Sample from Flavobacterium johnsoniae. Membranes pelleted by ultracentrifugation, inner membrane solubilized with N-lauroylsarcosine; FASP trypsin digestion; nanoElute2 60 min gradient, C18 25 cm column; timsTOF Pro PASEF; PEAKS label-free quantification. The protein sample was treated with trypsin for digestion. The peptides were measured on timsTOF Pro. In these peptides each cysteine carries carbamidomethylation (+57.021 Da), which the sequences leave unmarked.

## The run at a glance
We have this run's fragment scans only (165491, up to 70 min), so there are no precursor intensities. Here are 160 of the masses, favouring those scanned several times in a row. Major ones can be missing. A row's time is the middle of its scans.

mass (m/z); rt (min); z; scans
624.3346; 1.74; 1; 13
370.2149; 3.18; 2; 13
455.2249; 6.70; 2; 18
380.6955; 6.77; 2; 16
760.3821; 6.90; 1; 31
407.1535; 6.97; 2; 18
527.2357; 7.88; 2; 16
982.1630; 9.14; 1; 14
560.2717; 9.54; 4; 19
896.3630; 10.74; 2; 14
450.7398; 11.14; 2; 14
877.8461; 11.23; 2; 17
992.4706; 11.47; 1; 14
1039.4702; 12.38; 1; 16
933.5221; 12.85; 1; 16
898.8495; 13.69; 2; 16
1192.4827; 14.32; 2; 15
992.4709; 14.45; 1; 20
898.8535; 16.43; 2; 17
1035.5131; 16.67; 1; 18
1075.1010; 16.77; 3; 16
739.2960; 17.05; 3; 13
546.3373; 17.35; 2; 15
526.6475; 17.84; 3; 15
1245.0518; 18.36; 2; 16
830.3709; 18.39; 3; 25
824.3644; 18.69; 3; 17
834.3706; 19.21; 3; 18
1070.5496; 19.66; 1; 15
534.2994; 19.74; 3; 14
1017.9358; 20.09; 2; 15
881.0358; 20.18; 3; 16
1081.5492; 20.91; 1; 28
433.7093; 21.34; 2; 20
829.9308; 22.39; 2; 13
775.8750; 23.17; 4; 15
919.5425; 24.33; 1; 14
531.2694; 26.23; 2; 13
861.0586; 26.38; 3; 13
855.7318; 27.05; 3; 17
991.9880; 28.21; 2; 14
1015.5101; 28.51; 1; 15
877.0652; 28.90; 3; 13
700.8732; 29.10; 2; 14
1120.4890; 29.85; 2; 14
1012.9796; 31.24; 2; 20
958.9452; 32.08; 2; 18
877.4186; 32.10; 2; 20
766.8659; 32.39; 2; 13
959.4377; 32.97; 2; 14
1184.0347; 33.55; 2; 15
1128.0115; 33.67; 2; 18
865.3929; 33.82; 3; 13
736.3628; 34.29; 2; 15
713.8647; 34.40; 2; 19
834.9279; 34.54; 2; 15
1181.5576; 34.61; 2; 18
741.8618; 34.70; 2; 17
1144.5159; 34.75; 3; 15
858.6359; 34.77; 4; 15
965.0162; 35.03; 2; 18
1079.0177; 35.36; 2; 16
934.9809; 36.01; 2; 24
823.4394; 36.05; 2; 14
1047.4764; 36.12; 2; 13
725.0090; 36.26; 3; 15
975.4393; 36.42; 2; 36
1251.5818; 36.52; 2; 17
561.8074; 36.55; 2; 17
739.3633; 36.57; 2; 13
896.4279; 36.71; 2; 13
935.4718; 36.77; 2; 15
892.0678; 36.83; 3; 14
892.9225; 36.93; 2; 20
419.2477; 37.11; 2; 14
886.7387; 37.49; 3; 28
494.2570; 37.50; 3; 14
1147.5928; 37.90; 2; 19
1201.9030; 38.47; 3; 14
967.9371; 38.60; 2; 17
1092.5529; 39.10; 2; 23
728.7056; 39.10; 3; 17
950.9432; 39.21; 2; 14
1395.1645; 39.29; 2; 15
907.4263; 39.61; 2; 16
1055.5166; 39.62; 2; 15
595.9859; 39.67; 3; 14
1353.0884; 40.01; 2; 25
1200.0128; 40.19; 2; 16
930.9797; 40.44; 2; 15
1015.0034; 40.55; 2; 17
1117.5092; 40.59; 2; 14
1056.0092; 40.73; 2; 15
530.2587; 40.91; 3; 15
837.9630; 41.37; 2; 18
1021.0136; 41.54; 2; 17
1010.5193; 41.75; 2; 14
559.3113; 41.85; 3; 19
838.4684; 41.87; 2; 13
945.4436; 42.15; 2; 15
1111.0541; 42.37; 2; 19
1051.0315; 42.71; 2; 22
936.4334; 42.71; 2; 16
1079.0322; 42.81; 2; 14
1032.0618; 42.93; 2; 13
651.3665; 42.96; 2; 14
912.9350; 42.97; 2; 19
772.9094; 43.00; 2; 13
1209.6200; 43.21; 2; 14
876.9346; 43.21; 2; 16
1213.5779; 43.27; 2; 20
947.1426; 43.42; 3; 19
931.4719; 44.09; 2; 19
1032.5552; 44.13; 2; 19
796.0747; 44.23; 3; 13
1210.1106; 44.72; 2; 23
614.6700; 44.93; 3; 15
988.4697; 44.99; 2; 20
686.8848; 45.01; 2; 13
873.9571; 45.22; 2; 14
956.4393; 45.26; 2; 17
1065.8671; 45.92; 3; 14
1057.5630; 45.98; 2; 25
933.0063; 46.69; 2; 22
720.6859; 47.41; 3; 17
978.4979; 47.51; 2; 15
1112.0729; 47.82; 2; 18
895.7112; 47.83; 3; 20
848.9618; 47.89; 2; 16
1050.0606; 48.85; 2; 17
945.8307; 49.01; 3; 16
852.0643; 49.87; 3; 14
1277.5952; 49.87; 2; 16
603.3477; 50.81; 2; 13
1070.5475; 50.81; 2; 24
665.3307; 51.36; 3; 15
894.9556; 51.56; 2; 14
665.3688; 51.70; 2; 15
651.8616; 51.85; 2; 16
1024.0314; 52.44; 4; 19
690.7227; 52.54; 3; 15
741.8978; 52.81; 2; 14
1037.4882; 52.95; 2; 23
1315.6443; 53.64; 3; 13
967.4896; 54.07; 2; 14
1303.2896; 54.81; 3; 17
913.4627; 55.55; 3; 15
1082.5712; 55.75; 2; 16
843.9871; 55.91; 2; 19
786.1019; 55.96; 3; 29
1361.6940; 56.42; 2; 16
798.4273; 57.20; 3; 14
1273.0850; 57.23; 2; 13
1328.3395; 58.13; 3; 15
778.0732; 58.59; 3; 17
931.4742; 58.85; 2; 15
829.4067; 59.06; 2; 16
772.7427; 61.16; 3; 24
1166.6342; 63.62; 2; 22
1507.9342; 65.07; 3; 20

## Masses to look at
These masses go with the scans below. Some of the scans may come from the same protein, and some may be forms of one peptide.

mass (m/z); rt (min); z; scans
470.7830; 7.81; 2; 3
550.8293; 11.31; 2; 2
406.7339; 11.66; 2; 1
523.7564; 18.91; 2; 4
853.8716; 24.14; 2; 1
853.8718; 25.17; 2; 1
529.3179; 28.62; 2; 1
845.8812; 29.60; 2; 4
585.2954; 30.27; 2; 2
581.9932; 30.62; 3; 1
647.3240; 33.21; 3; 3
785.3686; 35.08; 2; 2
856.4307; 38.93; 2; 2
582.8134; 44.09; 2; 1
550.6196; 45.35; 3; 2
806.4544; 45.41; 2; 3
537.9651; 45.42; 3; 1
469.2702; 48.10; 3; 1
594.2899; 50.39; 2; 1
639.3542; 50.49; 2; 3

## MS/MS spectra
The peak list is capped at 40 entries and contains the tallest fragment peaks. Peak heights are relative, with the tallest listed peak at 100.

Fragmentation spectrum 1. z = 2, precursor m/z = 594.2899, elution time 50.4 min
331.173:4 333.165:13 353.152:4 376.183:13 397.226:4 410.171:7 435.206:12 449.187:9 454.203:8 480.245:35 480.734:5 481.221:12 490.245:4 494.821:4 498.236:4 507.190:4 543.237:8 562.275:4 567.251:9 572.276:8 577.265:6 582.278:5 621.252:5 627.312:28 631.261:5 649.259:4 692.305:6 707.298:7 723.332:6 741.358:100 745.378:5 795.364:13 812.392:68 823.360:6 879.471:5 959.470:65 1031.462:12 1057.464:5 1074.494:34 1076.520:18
First choice: EVFAQM(+15.99)TAFK
Estimated confidence: 90%
Source protein: 2-keto-3-deoxy-phosphogluconate aldolase (SAMN05444388_109149, A0A1M5S906)
Fragment matches:
ion	m/z
b3	376.183
y8^2+	480.245
y6	741.358
y7-17	795.364
y7	812.392
b7	823.360
y8	959.470

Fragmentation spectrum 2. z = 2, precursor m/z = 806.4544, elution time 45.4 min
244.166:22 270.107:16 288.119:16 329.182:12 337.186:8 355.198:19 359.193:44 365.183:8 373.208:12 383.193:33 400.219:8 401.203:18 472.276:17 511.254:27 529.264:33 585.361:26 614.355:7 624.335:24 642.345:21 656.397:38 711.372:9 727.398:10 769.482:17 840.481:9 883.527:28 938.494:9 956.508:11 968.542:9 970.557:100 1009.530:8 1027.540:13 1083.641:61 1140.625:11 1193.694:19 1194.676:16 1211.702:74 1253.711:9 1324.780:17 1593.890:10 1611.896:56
First choice: EASIQISNIALIDPK
Estimated confidence: 99%
Source protein: Large ribosomal subunit protein uL24 (rplX, A5FMY9)
Fragment matches:
ion	m/z
y2	244.166
b3-18	270.107
b3	288.119
internal SIQ	329.182
y3	359.193
a4	373.208
b4-18	383.193
internal ASIQ	400.219
b4	401.203
y4	472.276
b5-18	511.254
b5	529.264
y5	585.361
a6	614.355
b6-18	624.335
b6	642.345
y6	656.397
b7-18	711.372
y7	769.482
y8	883.527
b9-18	938.494
b9	956.508
y9	970.557
b10-18	1009.530
b10	1027.540
y10	1083.641
b11	1140.625
y11-18	1193.694
y11-17	1194.676
y11	1211.702
b12	1253.711
y12	1324.780
prec	1611.896

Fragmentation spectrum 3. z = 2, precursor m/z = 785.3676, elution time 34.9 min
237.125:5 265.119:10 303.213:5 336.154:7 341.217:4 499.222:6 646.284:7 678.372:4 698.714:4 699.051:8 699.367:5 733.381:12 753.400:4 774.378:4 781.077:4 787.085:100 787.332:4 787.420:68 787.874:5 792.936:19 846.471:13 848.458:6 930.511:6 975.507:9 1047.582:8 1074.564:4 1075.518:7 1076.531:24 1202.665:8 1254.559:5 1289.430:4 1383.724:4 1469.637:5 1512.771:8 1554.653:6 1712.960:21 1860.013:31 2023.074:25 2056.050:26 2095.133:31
First choice: TYETPGFDNGFPPK
Estimated confidence: 90%
Source protein: Lipoprotein (SAMN05444388_101765, A0A1M5H9Y4)
Fragment matches:
ion	m/z
a2	237.125
b2	265.119
y3	341.217
y7	774.378
y10	1075.518

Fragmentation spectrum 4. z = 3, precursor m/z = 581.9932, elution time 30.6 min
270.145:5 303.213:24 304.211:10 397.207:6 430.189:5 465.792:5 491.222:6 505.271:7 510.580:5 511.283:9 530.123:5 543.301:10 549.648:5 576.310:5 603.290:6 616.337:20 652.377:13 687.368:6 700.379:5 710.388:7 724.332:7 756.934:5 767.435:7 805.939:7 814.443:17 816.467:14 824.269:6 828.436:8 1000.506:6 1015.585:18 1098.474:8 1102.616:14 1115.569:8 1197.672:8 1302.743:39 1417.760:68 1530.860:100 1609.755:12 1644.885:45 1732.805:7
First choice: VNLDSLSSLKAPTDKR
Estimated confidence: 99%
Source protein: Lipoprotein (SAMN05444388_101765, A0A1M5H9Y4)
Fragment matches:
ion	m/z
internal APT	270.145
y2	303.213
internal NLDS	430.189
y10-17^2+	543.301
prec-17^3+	576.310
y5	616.337
y13-18^2+	700.379
y9	1015.585
y10	1102.616
y12	1302.743
y13	1417.760
y15	1644.885

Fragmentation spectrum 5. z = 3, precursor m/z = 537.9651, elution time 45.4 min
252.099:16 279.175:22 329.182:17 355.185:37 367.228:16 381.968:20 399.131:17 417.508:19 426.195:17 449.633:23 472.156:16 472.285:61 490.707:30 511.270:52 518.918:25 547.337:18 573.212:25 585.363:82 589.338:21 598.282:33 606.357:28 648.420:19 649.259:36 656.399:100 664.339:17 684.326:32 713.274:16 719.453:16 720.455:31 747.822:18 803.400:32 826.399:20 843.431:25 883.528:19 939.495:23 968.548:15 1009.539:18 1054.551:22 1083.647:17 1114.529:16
The same neutral mass as scan 2, at another charge and at about the same time. Shared peaks include scan 2's y4, y5, y6, y8 and y10.
First choice: EASIQISNIALIDPK
Estimated confidence: 90%
Source protein: Large ribosomal subunit protein uL24 (rplX, A5FMY9)
Fragment matches:
ion	m/z
internal SIQ	329.182
y4	472.285
y5	585.363
y11^2+	606.357
y6	656.399
b8-17	826.399
b8	843.431
y8	883.528
b9-17	939.495
b10-18	1009.539
y10	1083.647

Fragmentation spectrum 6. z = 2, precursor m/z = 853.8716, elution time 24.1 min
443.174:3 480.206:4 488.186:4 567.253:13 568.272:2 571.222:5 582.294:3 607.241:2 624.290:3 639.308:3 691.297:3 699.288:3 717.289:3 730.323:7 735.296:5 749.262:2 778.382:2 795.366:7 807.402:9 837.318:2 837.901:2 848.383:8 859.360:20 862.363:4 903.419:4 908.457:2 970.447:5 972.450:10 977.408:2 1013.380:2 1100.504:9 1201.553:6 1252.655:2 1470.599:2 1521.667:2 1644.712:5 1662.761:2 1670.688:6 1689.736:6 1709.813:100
First choice: ADMTSTQIEYSAM(+15.99)SR
Estimated confidence: 90%
Source protein: Lipoprotein (SAMN05444388_101765, A0A1M5H9Y4)
Fragment matches:
ion	m/z
b5-18	488.186
y5	567.253
b6	607.241
b7-18	717.289
y6	730.323
b7	735.296
y7-64	795.366
b8	848.383
y7	859.360
y8	972.450
b9	977.408
y9	1100.504
y10	1201.553

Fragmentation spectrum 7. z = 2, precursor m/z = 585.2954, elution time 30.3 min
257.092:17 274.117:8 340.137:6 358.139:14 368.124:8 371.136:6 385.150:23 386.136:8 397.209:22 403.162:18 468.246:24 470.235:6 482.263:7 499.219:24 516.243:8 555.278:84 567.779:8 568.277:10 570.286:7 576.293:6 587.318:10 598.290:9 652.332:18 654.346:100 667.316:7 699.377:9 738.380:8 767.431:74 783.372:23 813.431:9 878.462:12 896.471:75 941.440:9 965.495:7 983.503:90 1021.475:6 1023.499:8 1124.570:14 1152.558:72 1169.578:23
First choice: WSEIVSAYSK
Estimated confidence: 99%
Source protein: Lipoprotein (SAMN05444388_101765, A0A1M5H9Y4)
Fragment matches:
ion	m/z
b2	274.117
b3-18	385.150
y3	397.209
b3	403.162
y4	468.246
b4	516.243
y5	555.278
prec-18^2+	576.293
y6	654.346
y7	767.431
y8-18	878.462
y8	896.471
y9-18	965.495
y9	983.503
prec	1169.578

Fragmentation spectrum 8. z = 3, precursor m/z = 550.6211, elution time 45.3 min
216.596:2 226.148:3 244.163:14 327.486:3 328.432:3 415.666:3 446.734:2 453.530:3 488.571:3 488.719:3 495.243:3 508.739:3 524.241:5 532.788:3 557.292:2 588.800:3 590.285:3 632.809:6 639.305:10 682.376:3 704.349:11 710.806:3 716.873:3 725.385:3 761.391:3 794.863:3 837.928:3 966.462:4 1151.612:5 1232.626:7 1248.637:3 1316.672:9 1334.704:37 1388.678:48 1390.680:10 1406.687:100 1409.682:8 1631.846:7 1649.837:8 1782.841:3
First choice: NFRQKLECENLAK
Estimated confidence: 30%
Fragment matches:
ion	m/z
y5-17	557.292
y10	1232.626
prec	1649.837

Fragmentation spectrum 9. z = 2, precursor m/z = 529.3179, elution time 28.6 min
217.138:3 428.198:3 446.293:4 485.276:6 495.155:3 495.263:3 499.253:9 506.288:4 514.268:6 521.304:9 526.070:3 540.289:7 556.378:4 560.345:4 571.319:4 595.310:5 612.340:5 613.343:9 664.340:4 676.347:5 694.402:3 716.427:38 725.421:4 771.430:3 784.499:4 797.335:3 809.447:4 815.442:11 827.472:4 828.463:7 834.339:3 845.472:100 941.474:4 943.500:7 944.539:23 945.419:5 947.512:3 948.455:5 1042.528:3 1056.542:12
First choice: IVEGVNLVSK
Estimated confidence: 99%
Source protein: Large ribosomal subunit protein uL24 (rplX, A5FMY9)
Fragment matches:
ion	m/z
y4	446.293
y5	560.345
b6-17	595.310
b6	612.340
y7	716.427
b7	725.421
y8-18	827.472
y8	845.472
y9	944.539

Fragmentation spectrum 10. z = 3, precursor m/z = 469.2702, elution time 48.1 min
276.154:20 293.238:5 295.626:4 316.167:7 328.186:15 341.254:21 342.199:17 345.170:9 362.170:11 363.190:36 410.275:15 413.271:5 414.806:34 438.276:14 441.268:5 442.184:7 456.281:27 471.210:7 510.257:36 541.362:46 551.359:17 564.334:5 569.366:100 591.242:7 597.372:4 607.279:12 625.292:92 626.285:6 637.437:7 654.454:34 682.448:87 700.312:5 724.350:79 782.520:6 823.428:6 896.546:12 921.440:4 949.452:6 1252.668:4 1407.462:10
First choice: KLVDLLVDFSKE
Estimated confidence: 99%
Source protein: Lipoprotein (SAMN05444388_101765, A0A1M5H9Y4)
Fragment matches:
ion	m/z
y2	276.154
internal LVD	328.186
b3	341.254
internal VDF	362.170
y3	363.190
b4-18	438.276
internal LVDL	441.268
b4	456.281
y4	510.257
b5-18	551.359
b5	569.366
y5-18	607.279
a6	654.454
b6	682.448
y6	724.350
b8	896.546

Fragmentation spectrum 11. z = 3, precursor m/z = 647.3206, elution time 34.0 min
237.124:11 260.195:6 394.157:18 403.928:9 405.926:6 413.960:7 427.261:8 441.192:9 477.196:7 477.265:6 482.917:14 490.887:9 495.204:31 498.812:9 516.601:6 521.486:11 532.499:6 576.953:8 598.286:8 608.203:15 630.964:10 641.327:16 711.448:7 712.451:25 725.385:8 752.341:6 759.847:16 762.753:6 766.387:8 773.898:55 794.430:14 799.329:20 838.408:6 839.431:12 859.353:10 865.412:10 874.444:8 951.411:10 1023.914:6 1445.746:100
First choice: TYETPGFDNGFPPKEIK
Estimated confidence: 90%
Source protein: Lipoprotein (SAMN05444388_101765, A0A1M5H9Y4)
Fragment matches:
ion	m/z
a2	237.124
y2	260.195
b3	394.157
b4-18	477.196
b4	495.204
prec-18^3+	641.327
y6	711.448
y14^2+	773.898
y15^2+	838.408
y13	1445.746

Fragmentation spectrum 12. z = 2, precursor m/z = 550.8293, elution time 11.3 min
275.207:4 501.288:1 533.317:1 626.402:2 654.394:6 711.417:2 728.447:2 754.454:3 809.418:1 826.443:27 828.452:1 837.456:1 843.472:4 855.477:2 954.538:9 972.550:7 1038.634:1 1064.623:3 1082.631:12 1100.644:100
First choice: VGIRVEGDKK
Estimated confidence: 99%
Source protein: Large ribosomal subunit protein uL24 (rplX, A5FMY9)
Fragment matches:
ion	m/z
y2	275.207
y9^2+	501.288
a6	626.402
b6	654.394
b7	711.417
b8-17	809.418
b8	826.443
b9	954.538
prec	1100.644

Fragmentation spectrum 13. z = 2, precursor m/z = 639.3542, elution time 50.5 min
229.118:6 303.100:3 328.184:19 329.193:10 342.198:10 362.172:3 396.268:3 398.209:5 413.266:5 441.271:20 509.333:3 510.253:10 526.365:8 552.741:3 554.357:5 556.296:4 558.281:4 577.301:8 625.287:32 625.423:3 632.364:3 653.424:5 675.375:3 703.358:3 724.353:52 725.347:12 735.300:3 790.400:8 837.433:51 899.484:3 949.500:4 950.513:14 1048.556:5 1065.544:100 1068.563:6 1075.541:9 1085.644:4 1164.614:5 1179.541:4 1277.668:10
Against scan 10, this peptide measures about 128.09 Da lighter. Recurring here: scan 10's y4 and y6. Shifted by that mass: that scan's b4 to 328.184 (b3 here), b5 to 441.271 (b4 here), b6 to 554.357 (b5 here).
First choice: LVDLLVDFSKE
Estimated confidence: 99%
Source protein: Lipoprotein (SAMN05444388_101765, A0A1M5H9Y4)
Fragment matches:
ion	m/z
internal DL	229.118
b3	328.184
internal VDF	362.172
b4	441.271
y4	510.253
b5	554.357
y5	625.287
b6	653.424
y6	724.353
y7	837.433
y8	950.513
y9	1065.544
y10	1164.614

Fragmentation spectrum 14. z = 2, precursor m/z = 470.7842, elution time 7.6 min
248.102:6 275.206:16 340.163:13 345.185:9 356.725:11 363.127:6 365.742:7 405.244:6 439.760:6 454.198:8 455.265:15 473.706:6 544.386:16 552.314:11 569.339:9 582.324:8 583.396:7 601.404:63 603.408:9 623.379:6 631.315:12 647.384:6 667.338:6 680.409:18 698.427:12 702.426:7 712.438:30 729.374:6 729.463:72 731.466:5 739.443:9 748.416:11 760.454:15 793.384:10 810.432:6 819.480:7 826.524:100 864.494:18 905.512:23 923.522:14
First choice: NPQGGIVKK
Estimated confidence: 99%
Source protein: Large ribosomal subunit protein uL24 (rplX, A5FMY9)
Fragment matches:
ion	m/z
y2	275.206
b3	340.163
y7-17^2+	356.725
y8-17^2+	405.244
b5	454.198
y5	544.386
internal PQGGIV	552.314
y6	601.404
y7-17	712.438
y7	729.463
y8	826.524

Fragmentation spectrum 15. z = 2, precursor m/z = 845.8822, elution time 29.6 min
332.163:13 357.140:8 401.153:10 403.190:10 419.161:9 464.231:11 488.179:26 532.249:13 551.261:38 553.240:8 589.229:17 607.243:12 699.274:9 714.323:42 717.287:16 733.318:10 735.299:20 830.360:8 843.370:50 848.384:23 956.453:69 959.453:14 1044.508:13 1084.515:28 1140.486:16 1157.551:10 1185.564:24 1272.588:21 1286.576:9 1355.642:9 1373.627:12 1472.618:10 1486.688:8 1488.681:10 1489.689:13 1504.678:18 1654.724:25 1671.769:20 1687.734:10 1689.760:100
Against scan 6, the neutral mass is about 15.98 Da lighter. Shared peaks include scan 6's b6, b7 and b8. Moved by the same mass: scan 6's y5 to 551.261, y7 to 843.370, y8 to 956.453, y9 to 1084.515, y10 to 1185.564.
First choice: ADMTSTQIEYSAMSR
Estimated confidence: 99%
Source protein: Lipoprotein (SAMN05444388_101765, A0A1M5H9Y4)
Fragment matches:
ion	m/z
b4-18	401.153
b4	419.161
y4	464.231
b5-18	488.179
y5	551.261
b6-18	589.229
b6	607.243
y6	714.323
b7-18	717.287
b7	735.299
b8-18	830.360
y7	843.370
b8	848.384
y8	956.453
y9	1084.515
b10	1140.486
y10	1185.564
y11	1272.588
y12-18	1355.642
y12	1373.627
y13-18	1486.688
y13	1504.678
Probably co-isolated: SIMAENSPYYETGVK, charge 2, m/z 844.90; its peaks: b3 332.163, b5 532.249, b7 733.318, y10 1157.551, y13 1488.681

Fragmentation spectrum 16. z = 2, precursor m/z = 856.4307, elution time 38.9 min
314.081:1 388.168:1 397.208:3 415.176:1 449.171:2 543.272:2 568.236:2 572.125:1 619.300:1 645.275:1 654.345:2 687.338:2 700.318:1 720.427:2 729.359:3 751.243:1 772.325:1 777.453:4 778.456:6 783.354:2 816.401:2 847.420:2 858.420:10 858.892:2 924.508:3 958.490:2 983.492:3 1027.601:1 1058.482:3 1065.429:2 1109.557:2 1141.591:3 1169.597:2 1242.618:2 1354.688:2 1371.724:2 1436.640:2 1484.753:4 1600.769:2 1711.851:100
Compared with scan 7, the neutral mass is about 542.27 Da heavier. Shared peaks include that scan's y3, y6 and y9. Moved by the same mass: scan 7's b2 to 816.401 (b7 here).
First choice: IDDAKWSEIVSAYSK
Estimated confidence: 90%
Source protein: Lipoprotein (SAMN05444388_101765, A0A1M5H9Y4)
Fragment matches:
ion	m/z
y3	397.208
b4	415.176
b5	543.272
y6	654.345
b6	729.359
b7	816.401
prec-18^2+	847.420
y9	983.492
y10	1169.597
prec	1711.851

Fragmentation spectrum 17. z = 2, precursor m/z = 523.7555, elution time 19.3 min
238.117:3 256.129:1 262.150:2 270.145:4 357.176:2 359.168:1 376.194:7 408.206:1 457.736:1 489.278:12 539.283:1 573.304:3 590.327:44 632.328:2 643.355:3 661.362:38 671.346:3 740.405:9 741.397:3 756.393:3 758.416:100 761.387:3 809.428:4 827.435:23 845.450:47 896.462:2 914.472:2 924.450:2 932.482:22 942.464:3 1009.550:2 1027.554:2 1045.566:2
First choice: MHTSTISNR
Estimated confidence: 55%
Source protein: Uncharacterized membrane protein (SAMN05444388_11662, A0A1M7AC39), if the peptide is right
Fragment matches:
ion	m/z
y3-17	359.168
y3	376.194
y4	489.278
y5-17	573.304
y5	590.327
y7-17	761.387
Probably co-isolated: LSSPATLNSR, charge 2, m/z 523.28; its peaks: y2 262.150, y6 661.362, y7 758.416, y8 845.450, y9 932.482

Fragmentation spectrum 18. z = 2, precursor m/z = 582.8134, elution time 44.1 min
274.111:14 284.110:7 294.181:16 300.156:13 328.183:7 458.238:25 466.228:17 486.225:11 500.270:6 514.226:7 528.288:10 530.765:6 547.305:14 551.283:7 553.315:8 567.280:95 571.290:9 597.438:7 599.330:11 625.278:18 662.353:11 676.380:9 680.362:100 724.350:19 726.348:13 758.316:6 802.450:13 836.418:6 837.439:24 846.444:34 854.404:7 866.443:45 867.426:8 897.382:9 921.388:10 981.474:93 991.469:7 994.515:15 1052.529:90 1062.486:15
Relative to scan 13, this peptide measures about 113.08 Da lighter. The peaks in common include scan 13's y5, y6 and y7. Shifted by that mass: that scan's b4 to 328.183 (b3 here).
First choice: VDLLVDFSKE
Estimated confidence: 80%
Source protein: Lipoprotein (SAMN05444388_101765, A0A1M5H9Y4), if the peptide is right
Fragment matches:
ion	m/z
b3	328.183
b9-18^2+	500.270
y5	625.278
y6	724.350
b7	802.450
y7	837.439

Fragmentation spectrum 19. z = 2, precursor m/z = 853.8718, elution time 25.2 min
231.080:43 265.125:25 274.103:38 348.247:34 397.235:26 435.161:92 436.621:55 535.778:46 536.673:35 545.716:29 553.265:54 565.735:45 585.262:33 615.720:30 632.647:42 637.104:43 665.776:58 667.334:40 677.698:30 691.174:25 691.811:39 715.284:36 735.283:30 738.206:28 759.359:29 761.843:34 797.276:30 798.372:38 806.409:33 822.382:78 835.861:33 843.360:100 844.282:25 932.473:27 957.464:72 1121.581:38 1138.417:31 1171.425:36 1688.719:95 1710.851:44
First choice: ADM(+15.99)TSTQIEYSAMSR
Estimated confidence: 60%
Source protein: Lipoprotein (SAMN05444388_101765, A0A1M5H9Y4), if the peptide is right
Fragment matches:
ion	m/z
b4	435.161
y7	843.360

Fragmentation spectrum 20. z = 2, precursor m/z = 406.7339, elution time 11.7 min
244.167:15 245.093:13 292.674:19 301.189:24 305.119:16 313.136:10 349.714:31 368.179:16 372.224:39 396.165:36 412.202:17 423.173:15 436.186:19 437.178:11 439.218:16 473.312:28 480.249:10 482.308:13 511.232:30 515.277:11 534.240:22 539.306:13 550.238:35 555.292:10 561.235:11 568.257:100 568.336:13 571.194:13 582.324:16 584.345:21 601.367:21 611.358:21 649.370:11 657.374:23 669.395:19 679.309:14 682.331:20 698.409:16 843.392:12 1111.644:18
Relative to scan 14, the neutral mass is about 128.10 Da lighter. Moved by the same mass: that scan's y6 to 473.312 (y5 here), y7 to 601.367 (y6 here), y8 to 698.409 (y7 here).
First choice: NPQGGIVK
Estimated confidence: 90%
Source protein: Large ribosomal subunit protein uL24 (rplX, A5FMY9)
Fragment matches:
ion	m/z
y6-17^2+	292.674
y6^2+	301.189
y7^2+	349.714
b5-18	436.186
b5-17	437.178
y5	473.312
y6-17	584.345
y6	601.367
y7	698.409

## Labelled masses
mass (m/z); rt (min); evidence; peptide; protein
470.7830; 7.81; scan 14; NPQGGIVKK; rplX
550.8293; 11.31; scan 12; VGIRVEGDKK; rplX
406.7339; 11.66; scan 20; NPQGGIVK; rplX
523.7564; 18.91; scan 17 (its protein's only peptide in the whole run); MHTSTISNR (uncertain); Uncharacterized membrane protein (A0A1M7AC39), if the peptide is right (rests on one peptide)
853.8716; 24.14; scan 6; ADMTSTQIEYSAM(+15.99)SR; Lipoprotein (A0A1M5H9Y4)
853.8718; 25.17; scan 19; ADM(+15.99)TSTQIEYSAMSR (uncertain); Lipoprotein (A0A1M5H9Y4), if the peptide is right
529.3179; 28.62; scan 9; IVEGVNLVSK; rplX
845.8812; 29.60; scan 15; ADMTSTQIEYSAMSR; Lipoprotein (A0A1M5H9Y4)
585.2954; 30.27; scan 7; WSEIVSAYSK; Lipoprotein (A0A1M5H9Y4)
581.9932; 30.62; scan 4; VNLDSLSSLKAPTDKR; Lipoprotein (A0A1M5H9Y4)
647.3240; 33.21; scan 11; TYETPGFDNGFPPKEIK; Lipoprotein (A0A1M5H9Y4)
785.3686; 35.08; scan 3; TYETPGFDNGFPPK; Lipoprotein (A0A1M5H9Y4)
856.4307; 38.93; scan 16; IDDAKWSEIVSAYSK; Lipoprotein (A0A1M5H9Y4)
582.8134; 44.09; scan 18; VDLLVDFSKE (uncertain); Lipoprotein (A0A1M5H9Y4), if the peptide is right
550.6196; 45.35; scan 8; NFRQKLECENLAK (only a guess); -
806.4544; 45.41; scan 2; EASIQISNIALIDPK; rplX
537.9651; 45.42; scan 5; EASIQISNIALIDPK; rplX
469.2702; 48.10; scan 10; KLVDLLVDFSKE; Lipoprotein (A0A1M5H9Y4)
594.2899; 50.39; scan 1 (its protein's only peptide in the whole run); EVFAQM(+15.99)TAFK; 2-keto-3-deoxy-phosphogluconate aldolase (A0A1M5S906) (rests on one peptide)
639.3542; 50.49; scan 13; LVDLLVDFSKE; Lipoprotein (A0A1M5H9Y4)

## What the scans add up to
- Scans 2, 5, 9, 12, 14 and 20: 5 peptides of Large ribosomal subunit protein uL24 (rplX, A5FMY9). These scans cover residues 37-46, 54-77 and 84-93 of its 104 residues.
- Scans 3, 4, 6, 7, 10, 11, 13, 15 and 16: 8 peptides of Lipoprotein (SAMN05444388_101765, A0A1M5H9Y4). These scans cover residues 23-37, 65-95 and 113-141 of its 141 residues. Scans 18 and 19 may belong here too.